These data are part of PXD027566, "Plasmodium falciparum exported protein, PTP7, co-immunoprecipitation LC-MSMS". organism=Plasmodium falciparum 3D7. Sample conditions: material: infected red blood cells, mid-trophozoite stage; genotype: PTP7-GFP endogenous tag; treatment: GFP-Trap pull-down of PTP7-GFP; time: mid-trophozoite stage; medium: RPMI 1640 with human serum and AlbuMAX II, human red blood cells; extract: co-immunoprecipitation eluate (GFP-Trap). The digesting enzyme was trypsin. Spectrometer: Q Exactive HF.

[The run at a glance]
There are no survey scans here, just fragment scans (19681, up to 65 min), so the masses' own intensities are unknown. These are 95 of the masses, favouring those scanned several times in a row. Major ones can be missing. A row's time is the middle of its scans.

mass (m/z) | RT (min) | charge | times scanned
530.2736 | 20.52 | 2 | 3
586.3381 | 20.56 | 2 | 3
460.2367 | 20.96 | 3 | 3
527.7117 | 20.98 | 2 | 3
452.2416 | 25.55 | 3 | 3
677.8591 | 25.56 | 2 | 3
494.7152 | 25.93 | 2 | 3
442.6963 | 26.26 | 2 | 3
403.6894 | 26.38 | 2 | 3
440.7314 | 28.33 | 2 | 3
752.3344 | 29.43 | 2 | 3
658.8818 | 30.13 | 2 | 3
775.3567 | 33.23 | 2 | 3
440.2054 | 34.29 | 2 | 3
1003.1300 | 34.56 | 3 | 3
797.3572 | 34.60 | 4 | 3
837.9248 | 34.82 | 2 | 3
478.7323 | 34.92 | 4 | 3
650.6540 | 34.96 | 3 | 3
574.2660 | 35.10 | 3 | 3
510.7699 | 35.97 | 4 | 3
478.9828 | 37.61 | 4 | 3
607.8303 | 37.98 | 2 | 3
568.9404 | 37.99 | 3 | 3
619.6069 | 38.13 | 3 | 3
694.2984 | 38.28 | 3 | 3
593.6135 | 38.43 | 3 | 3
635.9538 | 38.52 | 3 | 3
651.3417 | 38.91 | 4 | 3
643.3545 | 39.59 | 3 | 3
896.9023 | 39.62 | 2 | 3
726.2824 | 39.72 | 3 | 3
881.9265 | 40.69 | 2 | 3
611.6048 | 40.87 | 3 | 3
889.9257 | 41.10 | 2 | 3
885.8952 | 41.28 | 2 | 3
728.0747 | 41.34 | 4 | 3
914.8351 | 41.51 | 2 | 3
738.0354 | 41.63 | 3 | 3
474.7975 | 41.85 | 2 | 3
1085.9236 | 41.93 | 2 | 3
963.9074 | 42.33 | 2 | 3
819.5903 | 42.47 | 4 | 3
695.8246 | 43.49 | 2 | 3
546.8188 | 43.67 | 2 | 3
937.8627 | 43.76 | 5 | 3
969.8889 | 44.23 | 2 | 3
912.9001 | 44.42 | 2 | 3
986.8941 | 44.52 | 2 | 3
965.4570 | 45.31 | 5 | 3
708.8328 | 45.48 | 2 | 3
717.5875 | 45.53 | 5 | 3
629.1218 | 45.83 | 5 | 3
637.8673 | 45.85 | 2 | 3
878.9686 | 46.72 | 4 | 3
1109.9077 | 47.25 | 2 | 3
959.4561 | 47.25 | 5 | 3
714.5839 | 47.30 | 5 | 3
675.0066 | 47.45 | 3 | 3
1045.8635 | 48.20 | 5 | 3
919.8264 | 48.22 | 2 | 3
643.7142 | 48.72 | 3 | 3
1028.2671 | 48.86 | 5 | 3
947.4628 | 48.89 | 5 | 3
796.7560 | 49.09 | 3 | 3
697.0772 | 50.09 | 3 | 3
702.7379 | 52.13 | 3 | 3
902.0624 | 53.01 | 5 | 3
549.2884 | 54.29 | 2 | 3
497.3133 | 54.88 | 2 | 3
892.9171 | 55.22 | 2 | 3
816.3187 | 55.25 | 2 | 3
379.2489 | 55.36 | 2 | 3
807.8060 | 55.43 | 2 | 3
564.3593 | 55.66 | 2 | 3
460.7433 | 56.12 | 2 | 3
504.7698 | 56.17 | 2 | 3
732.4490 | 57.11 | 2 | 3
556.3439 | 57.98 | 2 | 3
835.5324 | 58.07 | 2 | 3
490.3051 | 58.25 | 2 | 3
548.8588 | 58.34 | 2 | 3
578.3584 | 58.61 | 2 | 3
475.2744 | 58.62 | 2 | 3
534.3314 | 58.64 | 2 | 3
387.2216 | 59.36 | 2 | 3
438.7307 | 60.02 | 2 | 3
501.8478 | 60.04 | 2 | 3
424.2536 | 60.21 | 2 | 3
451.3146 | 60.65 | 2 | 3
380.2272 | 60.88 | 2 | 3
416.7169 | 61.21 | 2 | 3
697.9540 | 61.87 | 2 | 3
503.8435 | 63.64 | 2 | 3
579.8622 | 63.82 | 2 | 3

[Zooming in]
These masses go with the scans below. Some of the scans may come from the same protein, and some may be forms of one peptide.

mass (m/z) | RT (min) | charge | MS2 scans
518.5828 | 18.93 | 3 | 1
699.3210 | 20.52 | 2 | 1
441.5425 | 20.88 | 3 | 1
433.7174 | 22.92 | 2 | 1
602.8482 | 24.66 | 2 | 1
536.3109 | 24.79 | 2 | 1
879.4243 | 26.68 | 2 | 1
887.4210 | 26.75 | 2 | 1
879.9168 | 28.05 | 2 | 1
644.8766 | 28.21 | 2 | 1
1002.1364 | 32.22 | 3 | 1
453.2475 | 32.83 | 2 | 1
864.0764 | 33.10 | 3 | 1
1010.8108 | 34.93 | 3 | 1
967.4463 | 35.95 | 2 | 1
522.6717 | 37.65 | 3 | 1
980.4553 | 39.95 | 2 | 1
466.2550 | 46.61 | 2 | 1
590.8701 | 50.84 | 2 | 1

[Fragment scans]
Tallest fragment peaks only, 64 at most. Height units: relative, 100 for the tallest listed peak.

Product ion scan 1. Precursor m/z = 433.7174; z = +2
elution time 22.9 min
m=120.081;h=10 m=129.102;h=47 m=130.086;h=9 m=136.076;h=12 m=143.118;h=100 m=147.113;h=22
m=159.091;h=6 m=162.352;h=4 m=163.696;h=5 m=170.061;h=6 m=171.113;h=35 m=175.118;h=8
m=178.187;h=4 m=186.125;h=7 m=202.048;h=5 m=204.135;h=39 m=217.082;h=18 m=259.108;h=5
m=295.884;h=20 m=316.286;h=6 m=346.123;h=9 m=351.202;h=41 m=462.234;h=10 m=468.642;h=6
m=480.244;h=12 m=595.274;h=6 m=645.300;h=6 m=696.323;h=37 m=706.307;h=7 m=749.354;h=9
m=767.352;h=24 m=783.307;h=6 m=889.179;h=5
Ion assignments: y1 147.113 | y2 204.135 | y3 351.202 | y4 480.244 | y5 595.274 | y6 696.323 | y7 767.352 | b2 171.113 | y1-18 129.102 | y1-17 130.086 | y2-18 186.125 | y4-18 462.234 | y7-18 749.354 | a2 143.118 | int TD 217.082 | int TDE 346.123 | imm. F 120.081
Possible sequences:
1) VATDEFGK, 0.99
Protein: Polyadenylate-binding protein (PF3D7_1224300, Q8I5H4)

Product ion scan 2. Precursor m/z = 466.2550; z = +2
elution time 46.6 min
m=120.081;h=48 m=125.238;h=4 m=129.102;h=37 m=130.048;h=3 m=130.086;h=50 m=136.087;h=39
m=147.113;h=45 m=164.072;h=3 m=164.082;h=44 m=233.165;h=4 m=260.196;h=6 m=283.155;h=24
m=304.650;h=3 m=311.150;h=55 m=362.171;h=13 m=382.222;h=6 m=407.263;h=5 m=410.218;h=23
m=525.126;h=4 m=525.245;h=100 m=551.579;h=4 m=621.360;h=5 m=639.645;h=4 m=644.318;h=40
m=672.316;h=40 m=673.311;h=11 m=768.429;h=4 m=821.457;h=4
Ion assignments: y1 147.113 | y2 260.196 | y3 407.263 | y5 621.360 | y6 768.429 | b1 164.082 | b2 311.150 | b3 410.218 | b4 525.245 | b5 672.316 | y1-18 129.102 | y1-17 130.086 | a1 136.087 | a2 283.155 | a3 382.222 | a5 644.318 | int FVD 362.171 | imm. F 120.081
Possible sequences:
1) [Delta:H(2)C(2)]-HFVDFIK, 0.90
Protein: EMP1 trafficking protein-7 (PTP7, O97336)

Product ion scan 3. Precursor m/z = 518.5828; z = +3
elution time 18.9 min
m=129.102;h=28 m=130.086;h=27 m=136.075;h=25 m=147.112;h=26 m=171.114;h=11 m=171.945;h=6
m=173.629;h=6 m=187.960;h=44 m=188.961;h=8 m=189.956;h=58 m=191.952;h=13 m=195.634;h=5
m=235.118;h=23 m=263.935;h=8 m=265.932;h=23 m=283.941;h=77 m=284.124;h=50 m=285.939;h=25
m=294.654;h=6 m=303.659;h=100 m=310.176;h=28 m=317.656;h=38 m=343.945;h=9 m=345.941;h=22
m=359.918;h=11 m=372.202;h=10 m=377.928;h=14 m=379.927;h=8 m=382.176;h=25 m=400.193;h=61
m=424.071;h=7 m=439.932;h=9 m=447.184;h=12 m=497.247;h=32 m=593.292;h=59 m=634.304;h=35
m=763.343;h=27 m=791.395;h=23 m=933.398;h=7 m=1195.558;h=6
Ion assignments: y1 147.112 | y2 310.176 | y5 593.292 | y7 791.395 | b3 400.193 | b4 497.247 | b5 634.304 | b5(2+) 317.656 | b6 763.343 | b6(2+) 382.176 | y1-18 129.102 | y1-17 130.086 | a3 372.202 | int PH 235.118 | int PGE 284.124 | int PGEY 447.184 | imm. Y 136.075
Possible sequences:
1) RNEPHEPTPGEYK, 0.99
Protein: Transformer-2 protein homolog beta, putative (PF3D7_1002400.1, Q8IK12)

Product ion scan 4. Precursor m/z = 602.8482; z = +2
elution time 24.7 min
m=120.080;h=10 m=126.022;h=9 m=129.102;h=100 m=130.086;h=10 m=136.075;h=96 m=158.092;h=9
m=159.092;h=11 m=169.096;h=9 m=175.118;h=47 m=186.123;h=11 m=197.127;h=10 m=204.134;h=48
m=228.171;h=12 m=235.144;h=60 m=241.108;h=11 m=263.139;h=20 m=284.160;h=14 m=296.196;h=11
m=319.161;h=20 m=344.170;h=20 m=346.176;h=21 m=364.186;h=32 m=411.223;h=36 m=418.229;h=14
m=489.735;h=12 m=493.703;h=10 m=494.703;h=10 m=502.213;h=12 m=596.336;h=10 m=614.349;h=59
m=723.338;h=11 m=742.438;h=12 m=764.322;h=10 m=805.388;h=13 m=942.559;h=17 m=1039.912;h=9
Ion assignments: y2 204.134 | y3 319.161 | y4 418.229 | y6 614.349 | y7 742.438 | y9 942.559 | b2 263.139 | b3 364.186 | y1-18 129.102 | y1-17 130.086 | y2-18 186.123 | b3-18 346.176 | a2 235.144 | int PV 197.127 | int VK 228.171 | int PVV 296.196 | int PVVN[Deamidated] 411.223 | imm. Y 136.075
Possible sequences:
1) VYTVKPVVN[Deamidated]GK, 0.99
Protein: Nucleolar protein 10 (PF3D7_1433000, C6S3I4)

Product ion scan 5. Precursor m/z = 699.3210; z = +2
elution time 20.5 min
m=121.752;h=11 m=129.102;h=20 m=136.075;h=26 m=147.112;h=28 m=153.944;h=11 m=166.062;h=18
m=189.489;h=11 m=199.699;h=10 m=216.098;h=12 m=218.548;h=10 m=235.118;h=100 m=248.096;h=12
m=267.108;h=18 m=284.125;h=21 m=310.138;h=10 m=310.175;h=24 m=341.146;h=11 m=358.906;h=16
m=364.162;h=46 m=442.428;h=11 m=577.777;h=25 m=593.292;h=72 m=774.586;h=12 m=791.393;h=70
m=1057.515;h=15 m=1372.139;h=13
Compared with scan 3, this peptide measures about 156.10 Da lighter. Shared peaks include scan 3's y1, y2, y5 and y7. Moved by the same mass: that scan's b4 to 341.146 (b3 here).
Ion assignments: y1 147.112 | y2 310.175 | y5 593.292 | y7 791.393 | y10(2+) 577.777 | b3 341.146 | y1-18 129.102 | a2 216.098 | int PH 235.118 | int HE 267.108 | int PGE 284.125 | int EPH 364.162 | imm. Y 136.075
Possible sequences:
1) NEPHEPTPGEYK, 0.99
Protein: Transformer-2 protein homolog beta, putative (PF3D7_1002400.1, Q8IK12)

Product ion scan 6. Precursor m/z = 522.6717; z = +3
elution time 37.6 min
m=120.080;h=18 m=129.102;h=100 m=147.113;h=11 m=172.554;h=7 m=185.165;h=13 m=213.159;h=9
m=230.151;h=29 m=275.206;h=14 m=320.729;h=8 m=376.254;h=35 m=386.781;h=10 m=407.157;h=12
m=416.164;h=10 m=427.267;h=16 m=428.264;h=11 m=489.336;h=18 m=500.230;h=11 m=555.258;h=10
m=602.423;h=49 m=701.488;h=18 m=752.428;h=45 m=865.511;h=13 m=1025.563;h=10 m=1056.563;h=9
Ion assignments: y1 147.113 | y2 275.206 | y3 376.254 | y4 489.336 | y5 602.423 | y6 701.488 | b4 427.267 | b7 752.428 | b8 865.511 | y1-18 129.102 | int LV-28 185.165 | int LV 213.159 | int TK 230.151
Possible sequences:
1) KINAPIDLVLLTKK, 0.99
Protein: Pyridoxal 5'-phosphate synthase subunit Pdx1 (pdx1, C6KT50)

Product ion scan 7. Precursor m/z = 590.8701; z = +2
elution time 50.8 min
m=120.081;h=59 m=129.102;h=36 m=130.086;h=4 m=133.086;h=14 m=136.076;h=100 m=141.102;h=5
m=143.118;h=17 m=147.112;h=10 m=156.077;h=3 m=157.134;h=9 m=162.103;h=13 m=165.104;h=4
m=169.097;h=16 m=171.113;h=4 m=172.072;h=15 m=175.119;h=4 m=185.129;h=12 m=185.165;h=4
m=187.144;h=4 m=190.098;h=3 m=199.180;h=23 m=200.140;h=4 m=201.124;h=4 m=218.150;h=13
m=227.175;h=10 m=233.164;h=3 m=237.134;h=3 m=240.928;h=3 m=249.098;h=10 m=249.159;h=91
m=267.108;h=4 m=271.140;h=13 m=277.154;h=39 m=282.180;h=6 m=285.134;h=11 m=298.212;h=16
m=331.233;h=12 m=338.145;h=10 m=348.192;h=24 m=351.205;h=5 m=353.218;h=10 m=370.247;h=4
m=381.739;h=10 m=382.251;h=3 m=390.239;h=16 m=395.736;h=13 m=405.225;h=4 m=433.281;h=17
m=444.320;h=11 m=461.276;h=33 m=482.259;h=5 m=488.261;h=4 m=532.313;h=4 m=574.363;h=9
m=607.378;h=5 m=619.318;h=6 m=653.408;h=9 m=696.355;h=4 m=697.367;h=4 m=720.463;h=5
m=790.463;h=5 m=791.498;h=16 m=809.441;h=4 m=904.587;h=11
Ion assignments: y1 147.112 | y2 218.150 | y3 331.233 | y4 444.320 | y5 607.378 | y6 720.463 | y7 791.498 | y8 904.587 | b2 277.154 | b3 390.239 | b4 461.276 | b5 574.363 | y1-18 129.102 | y1-17 130.086 | y2-18 200.140 | y2-17 201.124 | a2 249.159 | a4 433.281 | int IA-28 157.134 | int IA 185.129 | int II-28 199.180 | int II 227.175 | int IIA 298.212 | int ALY 348.192 | imm. Y 136.076
Possible sequences:
1) YIIALYILAK, 0.99
Protein: EMP1 trafficking protein-7 (PTP7, O97336)

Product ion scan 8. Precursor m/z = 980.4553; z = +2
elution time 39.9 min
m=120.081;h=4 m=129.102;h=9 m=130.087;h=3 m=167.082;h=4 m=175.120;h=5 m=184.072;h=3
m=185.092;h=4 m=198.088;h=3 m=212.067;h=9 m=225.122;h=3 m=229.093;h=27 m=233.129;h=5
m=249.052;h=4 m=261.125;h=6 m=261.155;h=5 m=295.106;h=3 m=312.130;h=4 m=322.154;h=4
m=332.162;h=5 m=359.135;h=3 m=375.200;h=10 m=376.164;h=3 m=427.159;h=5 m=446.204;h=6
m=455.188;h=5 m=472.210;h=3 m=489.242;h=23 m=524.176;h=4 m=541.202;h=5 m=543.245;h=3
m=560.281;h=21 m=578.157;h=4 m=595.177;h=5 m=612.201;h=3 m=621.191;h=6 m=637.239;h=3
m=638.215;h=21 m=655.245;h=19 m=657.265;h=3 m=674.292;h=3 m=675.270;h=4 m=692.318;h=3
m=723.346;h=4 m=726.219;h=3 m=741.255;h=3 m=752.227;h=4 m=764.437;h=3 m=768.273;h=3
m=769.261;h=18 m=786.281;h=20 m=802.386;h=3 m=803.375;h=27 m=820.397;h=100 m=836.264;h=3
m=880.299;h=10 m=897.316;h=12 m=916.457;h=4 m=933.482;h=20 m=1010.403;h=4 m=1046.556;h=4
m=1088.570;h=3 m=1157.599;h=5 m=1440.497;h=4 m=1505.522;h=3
Ion assignments: y2 261.155 | y3 375.200 | y4 489.242 | y5 560.281 | y6 723.346 | y7 820.397 | y8 933.482 | y9 1046.556 | b2 198.088 | b3 312.130 | b4 427.159 | b5 541.202 | b6 655.245 | b7 786.281 | y1-18 129.102 | y1-17 130.087 | y7-17 803.375 | y8-17 916.457 | y10-17 1157.599 | b3-17 295.106 | b5-17 524.176 | b6-18 637.239 | b6-17 638.215 | b7-18 768.273 | b7-17 769.261 | b8-17 897.316 | b9-17 1010.403 | int NN 229.093 | int PY-28 233.129 | int PY 261.125 | int PYA 332.162 | int PYAN 446.204 | int PYANNN 674.292
Possible sequences:
1) [Delta:H(2)C(2)]-NGNDNNMQLLPYANNNK, 0.85
2) another sequence or form, 0.15
Protein: EMP1 trafficking protein-7 (PTP7, O97336)

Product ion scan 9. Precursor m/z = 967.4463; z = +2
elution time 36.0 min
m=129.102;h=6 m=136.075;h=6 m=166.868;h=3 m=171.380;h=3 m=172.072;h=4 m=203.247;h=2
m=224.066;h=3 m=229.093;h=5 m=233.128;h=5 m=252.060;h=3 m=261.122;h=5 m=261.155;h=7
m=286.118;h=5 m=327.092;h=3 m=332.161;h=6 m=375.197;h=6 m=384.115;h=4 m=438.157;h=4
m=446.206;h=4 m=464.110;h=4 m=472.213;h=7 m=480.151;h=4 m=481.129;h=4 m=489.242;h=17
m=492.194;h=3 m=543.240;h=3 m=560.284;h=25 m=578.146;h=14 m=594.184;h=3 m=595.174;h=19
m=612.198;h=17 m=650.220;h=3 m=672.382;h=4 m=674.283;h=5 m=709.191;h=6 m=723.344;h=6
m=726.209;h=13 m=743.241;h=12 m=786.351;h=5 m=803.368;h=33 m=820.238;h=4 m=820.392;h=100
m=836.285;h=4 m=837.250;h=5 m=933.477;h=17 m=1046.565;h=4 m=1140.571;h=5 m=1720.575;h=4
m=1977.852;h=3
Relative to scan 8, this peptide measures about 26.02 Da lighter. The peaks in common include that scan's y2, y3, y4, y5, y6, y7, y8 and y9. Moved by the same mass: that scan's b2 to 172.072, b3 to 286.118.
Ion assignments: y2 261.155 | y3 375.197 | y4 489.242 | y5 560.284 | y6 723.344 | y7 820.392 | y8 933.477 | y9 1046.565 | b2 172.072 | b3 286.118 | y1-18 129.102 | y4-17 472.213 | y7-17 803.368 | b4-17 384.115 | b6-17 612.198 | b7-17 743.241 | int NN 229.093 | int PY-28 233.128 | int PY 261.122 | int PYA 332.161 | int PYAN 446.206 | imm. Y 136.075
Possible sequences:
1) NGNDNNMQLLPYANNNK, 0.99
Protein: EMP1 trafficking protein-7 (PTP7, O97336)

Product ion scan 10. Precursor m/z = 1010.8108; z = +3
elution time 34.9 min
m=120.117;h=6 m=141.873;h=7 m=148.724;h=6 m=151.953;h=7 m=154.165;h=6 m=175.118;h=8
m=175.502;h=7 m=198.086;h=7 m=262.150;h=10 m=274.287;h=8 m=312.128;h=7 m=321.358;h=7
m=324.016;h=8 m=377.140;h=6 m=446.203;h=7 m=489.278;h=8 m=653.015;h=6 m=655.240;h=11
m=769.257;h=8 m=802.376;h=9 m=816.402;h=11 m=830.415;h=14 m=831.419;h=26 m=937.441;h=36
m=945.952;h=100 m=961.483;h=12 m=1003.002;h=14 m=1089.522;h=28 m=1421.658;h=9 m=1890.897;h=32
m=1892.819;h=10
Ion assignments: y1 175.118 | y2 262.150 | y4 489.278 | y9 1089.522 | y16 1890.897 | y16(2+) 945.952 | b2 198.086 | b3 312.128 | b6 655.240 | y16-17(2+) 937.441 | b7-17 769.257 | int PYAN 446.203
Possible sequences:
1) [Delta:H(2)C(2)]-NGNDNNMQLLPYANNNKQNTQENISR, 0.40
2) another sequence or form, 0.60
Protein: EMP1 trafficking protein-7 (PTP7, O97336), if the peptide is right

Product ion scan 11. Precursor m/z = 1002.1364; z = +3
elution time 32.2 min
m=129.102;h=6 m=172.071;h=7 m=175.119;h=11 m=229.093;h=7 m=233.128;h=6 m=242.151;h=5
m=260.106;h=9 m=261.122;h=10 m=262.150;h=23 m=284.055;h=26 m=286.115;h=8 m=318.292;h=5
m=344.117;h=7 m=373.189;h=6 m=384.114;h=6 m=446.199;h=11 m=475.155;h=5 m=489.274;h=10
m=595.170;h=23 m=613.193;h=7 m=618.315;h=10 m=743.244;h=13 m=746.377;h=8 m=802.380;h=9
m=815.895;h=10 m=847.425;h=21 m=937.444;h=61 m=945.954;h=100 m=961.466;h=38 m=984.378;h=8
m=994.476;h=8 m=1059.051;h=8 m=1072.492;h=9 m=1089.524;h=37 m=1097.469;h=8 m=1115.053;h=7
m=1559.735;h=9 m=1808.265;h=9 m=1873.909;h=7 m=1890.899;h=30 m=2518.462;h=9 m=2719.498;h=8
Relative to scan 9, the neutral mass is about 1070.51 Da heavier. Recurring here: that scan's b2 and b3. Shifted by that mass: scan 9's y4 to 1559.735 (y13 here), y7 to 1890.899 (y16 here).
Ion assignments: y1 175.119 | y2 262.150 | y4 489.274 | y5 618.315 | y6 746.377 | y7 847.425 | y8 961.466 | y9 1089.524 | y13 1559.735 | y14(2+) 815.895 | y16 1890.899 | y16(2+) 945.954 | b2 172.071 | b3 286.115 | y9-17 1072.492 | y16-17(2+) 937.444 | b4-17 384.114 | b7-17 743.244 | b9-17 984.378 | b10-17 1097.469 | int NN 229.093 | int PY-28 233.128 | int QL 242.151 | int MQ 260.106 | int PY 261.122 | int NDN 344.117 | int MQL 373.189 | int PYAN 446.199
Possible sequences:
1) NGNDNNMQLLPYANNNKQNTQENISR, 0.99
Protein: EMP1 trafficking protein-7 (PTP7, O97336)

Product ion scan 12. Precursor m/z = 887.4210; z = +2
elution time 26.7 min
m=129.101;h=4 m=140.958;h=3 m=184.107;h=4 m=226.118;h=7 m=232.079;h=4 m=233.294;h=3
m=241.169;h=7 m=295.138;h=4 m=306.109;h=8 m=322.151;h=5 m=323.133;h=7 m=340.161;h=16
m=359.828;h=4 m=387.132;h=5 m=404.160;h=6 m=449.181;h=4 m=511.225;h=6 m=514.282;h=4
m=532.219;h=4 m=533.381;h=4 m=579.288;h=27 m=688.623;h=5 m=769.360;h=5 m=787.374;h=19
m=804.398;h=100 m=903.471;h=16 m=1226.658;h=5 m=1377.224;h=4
Ion assignments: y5 579.288 | y7 804.398 | y8 903.471 | b3 340.161 | y1-18 129.101 | y7-17 787.374 | b3-18 322.151 | b3-17 323.133 | a2 184.107 | int PQ 226.118 | int QQM[Oxidation] 404.160 | int PQGNN 511.225 | int QQM[Oxidation]Q 532.219
Possible sequences:
1) NPQQM[Oxidation]QQVPQGNNFK, 0.90
Protein: Polyadenylate-binding protein (PF3D7_1224300, Q8I5H4)

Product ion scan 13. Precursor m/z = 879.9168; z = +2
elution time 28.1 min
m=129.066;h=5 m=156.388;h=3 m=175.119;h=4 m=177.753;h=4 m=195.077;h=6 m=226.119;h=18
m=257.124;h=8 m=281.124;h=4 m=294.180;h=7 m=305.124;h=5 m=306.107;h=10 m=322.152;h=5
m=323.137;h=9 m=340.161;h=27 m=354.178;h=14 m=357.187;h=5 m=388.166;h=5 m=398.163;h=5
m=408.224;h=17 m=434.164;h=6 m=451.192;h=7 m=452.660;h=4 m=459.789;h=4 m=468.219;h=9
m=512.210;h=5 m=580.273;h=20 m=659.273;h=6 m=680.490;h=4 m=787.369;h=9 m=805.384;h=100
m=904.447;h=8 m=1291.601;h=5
Ion assignments: y2 294.180 | y3 408.224 | y5 580.273 | y7 805.384 | y8 904.447 | y11 1291.601 | b3 340.161 | b4 468.219 | b2-17 195.077 | b3-18 322.152 | b3-17 323.137 | b4-17 451.192 | int PQ 226.119 | int QQ 257.124 | int PQQ 354.178 | int QQM 388.166 | int PQGN[Deamidated] 398.163 | int GN[Deamidated]NF 434.164 | int PQGN[Deamidated]N 512.210 | int PQGN[Deamidated]NF 659.273
Possible sequences:
1) NPQQMQQVPQGN[Deamidated]NFK, 0.95
Protein: Polyadenylate-binding protein (PF3D7_1224300, Q8I5H4)

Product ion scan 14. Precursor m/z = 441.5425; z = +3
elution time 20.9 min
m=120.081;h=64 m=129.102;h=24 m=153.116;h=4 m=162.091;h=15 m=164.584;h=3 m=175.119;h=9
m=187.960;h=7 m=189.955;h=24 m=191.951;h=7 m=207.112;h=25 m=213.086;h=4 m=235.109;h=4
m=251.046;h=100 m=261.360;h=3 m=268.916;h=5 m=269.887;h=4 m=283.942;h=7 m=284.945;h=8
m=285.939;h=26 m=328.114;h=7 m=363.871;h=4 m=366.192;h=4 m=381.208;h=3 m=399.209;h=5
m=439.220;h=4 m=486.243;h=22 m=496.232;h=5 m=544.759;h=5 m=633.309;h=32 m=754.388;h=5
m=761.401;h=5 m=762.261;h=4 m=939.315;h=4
Ion assignments: y1 175.119 | y3 399.209 | y4 486.243 | y5 633.309 | y6 761.401 | y6(2+) 381.208 | y8(2+) 496.232 | y9(2+) 544.759 | b2 235.109 | a2 207.112 | int PDD 328.114 | imm. F 120.081
Possible sequences:
1) FSPDDKFSSHR, 0.99
Protein: Nucleolar protein 10 (PF3D7_1433000, C6S3I4)

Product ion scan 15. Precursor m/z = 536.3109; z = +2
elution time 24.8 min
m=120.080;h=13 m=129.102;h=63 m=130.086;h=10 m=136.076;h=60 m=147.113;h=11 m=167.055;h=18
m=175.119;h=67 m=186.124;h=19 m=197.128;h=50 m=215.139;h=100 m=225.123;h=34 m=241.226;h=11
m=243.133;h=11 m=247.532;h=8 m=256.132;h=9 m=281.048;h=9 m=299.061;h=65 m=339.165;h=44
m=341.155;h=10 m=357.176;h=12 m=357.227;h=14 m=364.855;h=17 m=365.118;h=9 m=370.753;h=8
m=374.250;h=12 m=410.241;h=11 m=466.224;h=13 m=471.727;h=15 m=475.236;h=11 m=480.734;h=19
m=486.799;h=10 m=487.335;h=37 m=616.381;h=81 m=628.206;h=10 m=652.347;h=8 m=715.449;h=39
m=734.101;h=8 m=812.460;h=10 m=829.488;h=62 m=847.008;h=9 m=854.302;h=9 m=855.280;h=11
Ion assignments: y1 175.119 | y3 374.250 | y4 487.335 | y5 616.381 | y6 715.449 | y7 829.488 | b2 243.133 | b3 357.176 | y3-17 357.227 | y7-17 812.460 | b2-18 225.123 | b3-18 339.165 | a2 215.139
Possible sequences:
1) EINVEIAKR, 0.99
Protein: Transformer-2 protein homolog beta, putative (PF3D7_1002400.1, Q8IK12)

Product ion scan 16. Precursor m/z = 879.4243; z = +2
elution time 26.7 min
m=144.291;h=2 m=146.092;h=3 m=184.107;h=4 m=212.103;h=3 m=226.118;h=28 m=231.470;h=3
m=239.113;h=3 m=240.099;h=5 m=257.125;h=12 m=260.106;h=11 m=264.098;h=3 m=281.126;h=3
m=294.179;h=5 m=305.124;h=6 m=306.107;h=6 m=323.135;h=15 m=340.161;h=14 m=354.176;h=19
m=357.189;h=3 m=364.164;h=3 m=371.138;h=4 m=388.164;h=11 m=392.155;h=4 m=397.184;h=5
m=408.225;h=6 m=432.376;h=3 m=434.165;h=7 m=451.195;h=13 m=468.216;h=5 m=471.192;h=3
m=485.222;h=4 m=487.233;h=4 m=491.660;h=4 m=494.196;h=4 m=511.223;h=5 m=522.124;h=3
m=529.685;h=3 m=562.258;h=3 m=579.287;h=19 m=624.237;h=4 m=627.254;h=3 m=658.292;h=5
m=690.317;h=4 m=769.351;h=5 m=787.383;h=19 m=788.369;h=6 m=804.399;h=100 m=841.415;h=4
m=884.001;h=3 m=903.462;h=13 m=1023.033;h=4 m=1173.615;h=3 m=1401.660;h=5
Compared with scan 13, this peptide measures about 0.98 Da lighter. Recurring here: that scan's b3, b4, y2 and y3. Moved by the same mass: scan 13's y5 to 579.287, y7 to 804.399, y8 to 903.462.
Ion assignments: y2 294.179 | y3 408.225 | y5 579.287 | y7 804.399 | y8 903.462 | b2 212.103 | b3 340.161 | b4 468.216 | y5-17 562.258 | y6-17 690.317 | y7-17 787.383 | y12-17 1401.660 | b3-17 323.135 | b4-17 451.195 | a2 184.107 | int PQ 226.118 | int QQ 257.125 | int QM 260.106 | int PQQ 354.176 | int QQM 388.164 | int PQGN 397.184 | int MQQV 487.233 | int PQGNN 511.223 | int PQGNNF 658.292
Possible sequences:
1) NPQQMQQVPQGNNFK, 0.99
Protein: Polyadenylate-binding protein (PF3D7_1224300, Q8I5H4)

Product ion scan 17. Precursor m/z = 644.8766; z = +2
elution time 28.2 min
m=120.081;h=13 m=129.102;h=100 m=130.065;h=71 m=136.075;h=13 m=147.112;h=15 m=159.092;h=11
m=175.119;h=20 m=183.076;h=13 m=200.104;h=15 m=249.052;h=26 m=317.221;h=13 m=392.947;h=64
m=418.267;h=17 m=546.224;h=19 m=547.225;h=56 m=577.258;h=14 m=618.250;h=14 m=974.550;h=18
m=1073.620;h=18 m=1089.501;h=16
Ion assignments: y1 147.112 | y3 317.221 | y4 418.267 | y9 974.550 | y10 1073.620 | y1-18 129.102
Possible sequences:
1) KSVNESIITGIK, 0.90
Protein: ATP synthase subunit alpha (PF3D7_0217100, O96252)

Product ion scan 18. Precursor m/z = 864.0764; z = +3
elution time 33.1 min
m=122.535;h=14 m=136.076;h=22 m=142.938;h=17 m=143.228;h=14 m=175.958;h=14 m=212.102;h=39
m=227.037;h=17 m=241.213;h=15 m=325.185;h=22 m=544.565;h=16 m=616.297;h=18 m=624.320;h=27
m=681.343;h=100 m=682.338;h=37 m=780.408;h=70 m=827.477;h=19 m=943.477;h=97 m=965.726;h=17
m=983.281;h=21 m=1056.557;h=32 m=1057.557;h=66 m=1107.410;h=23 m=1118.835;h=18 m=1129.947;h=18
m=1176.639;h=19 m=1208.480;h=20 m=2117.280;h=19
Ion assignments: y5 624.320 | y6 681.343 | y7 780.408 | y8 943.477 | y9 1056.557 | b6 616.297 | b11 1107.410 | b12 1208.480 | int PN 212.102 | int PNI 325.185 | imm. Y 136.076 | y9 M+1 1057.557
Possible sequences:
1) KDETAASDCADTPNILYVGPHQSR as its M+2 isotope, 0.90
Protein: Polyadenylate-binding protein (PF3D7_1224300, Q8I5H4)

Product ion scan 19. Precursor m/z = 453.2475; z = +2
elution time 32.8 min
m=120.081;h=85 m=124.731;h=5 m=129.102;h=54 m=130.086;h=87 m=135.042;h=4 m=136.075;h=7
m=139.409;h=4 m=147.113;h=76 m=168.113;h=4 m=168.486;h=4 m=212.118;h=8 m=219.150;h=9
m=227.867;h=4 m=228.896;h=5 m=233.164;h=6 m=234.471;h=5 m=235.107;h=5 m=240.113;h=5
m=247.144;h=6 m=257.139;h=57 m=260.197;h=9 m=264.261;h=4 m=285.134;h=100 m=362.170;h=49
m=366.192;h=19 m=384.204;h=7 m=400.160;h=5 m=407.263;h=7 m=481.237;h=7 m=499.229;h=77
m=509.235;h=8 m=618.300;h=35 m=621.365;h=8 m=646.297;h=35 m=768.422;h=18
Relative to scan 2, this peptide measures about 26.01 Da lighter. The peaks in common include scan 2's y1, y2, y3, y5 and y6. Moved by the same mass: scan 2's b2 to 285.134, b3 to 384.204, b4 to 499.229, b5 to 646.297.
Ion assignments: y1 147.113 | y2 260.197 | y3 407.263 | y5 621.365 | y6 768.422 | b2 285.134 | b3 384.204 | b4 499.229 | b5 646.297 | y1-18 129.102 | y1-17 130.086 | b3-18 366.192 | a2 257.139 | a5 618.300 | int FV-28 219.150 | int FV 247.144 | int FVD 362.170 | int FVDF 509.235 | imm. F 120.081
Possible sequences:
1) HFVDFIK, 0.99
Protein: EMP1 trafficking protein-7 (PTP7, O97336)

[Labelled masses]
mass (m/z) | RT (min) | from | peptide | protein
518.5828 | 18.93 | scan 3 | RNEPHEPTPGEYK | Transformer-2 protein homolog beta, putative (Q8IK12)
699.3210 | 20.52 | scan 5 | NEPHEPTPGEYK | Transformer-2 protein homolog beta, putative (Q8IK12)
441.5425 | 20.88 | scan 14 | FSPDDKFSSHR | Nucleolar protein 10 (C6S3I4)
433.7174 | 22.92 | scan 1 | VATDEFGK | Polyadenylate-binding protein (Q8I5H4)
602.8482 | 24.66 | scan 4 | VYTVKPVVN[Deamidated]GK | Nucleolar protein 10 (C6S3I4)
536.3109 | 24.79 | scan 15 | EINVEIAKR | Transformer-2 protein homolog beta, putative (Q8IK12)
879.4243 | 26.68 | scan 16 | NPQQMQQVPQGNNFK | Polyadenylate-binding protein (Q8I5H4)
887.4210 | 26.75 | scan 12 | NPQQM[Oxidation]QQVPQGNNFK | Polyadenylate-binding protein (Q8I5H4)
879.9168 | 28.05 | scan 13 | NPQQMQQVPQGN[Deamidated]NFK | Polyadenylate-binding protein (Q8I5H4)
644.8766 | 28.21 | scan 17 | KSVNESIITGIK | ATP synthase subunit alpha (O96252)
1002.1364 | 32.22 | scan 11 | NGNDNNMQLLPYANNNKQNTQENISR | PTP7
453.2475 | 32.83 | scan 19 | HFVDFIK | PTP7
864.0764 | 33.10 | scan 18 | KDETAASDCADTPNILYVGPHQSR as its M+2 isotope | Polyadenylate-binding protein (Q8I5H4)
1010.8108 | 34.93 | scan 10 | [Delta:H(2)C(2)]-NGNDNNMQLLPYANNNKQNTQENISR (only a guess) | PTP7, if the peptide is right
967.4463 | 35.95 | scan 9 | NGNDNNMQLLPYANNNK | PTP7
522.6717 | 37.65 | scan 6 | KINAPIDLVLLTKK | pdx1
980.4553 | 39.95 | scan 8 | [Delta:H(2)C(2)]-NGNDNNMQLLPYANNNK | PTP7
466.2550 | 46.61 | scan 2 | [Delta:H(2)C(2)]-HFVDFIK | PTP7
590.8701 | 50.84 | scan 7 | YIIALYILAK | PTP7

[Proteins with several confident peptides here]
- Scans 1, 12, 13, 16 and 18: 3 peptides of Polyadenylate-binding protein (PF3D7_1224300, Q8I5H4). These scans cover residues 135-142, 402-425 and 752-766 of its 875 residues.
- Scans 2, 7, 8, 9, 11 and 19: 4 peptides of EMP1 trafficking protein-7 (PTP7, O97336). These scans cover residues 183-208, 215-221 and 256-265 of its 317 residues. Scan 10 may belong here too.
- Scans 3, 5 and 15: 3 peptides of Transformer-2 protein homolog beta, putative (PF3D7_1002400.1, Q8IK12). These scans cover residues 90-110 of its 248 residues.
- Scans 4 and 14: 2 peptides of Nucleolar protein 10 (PF3D7_1433000, C6S3I4). These scans cover residues 15-25 and 35-45 of its 55 residues.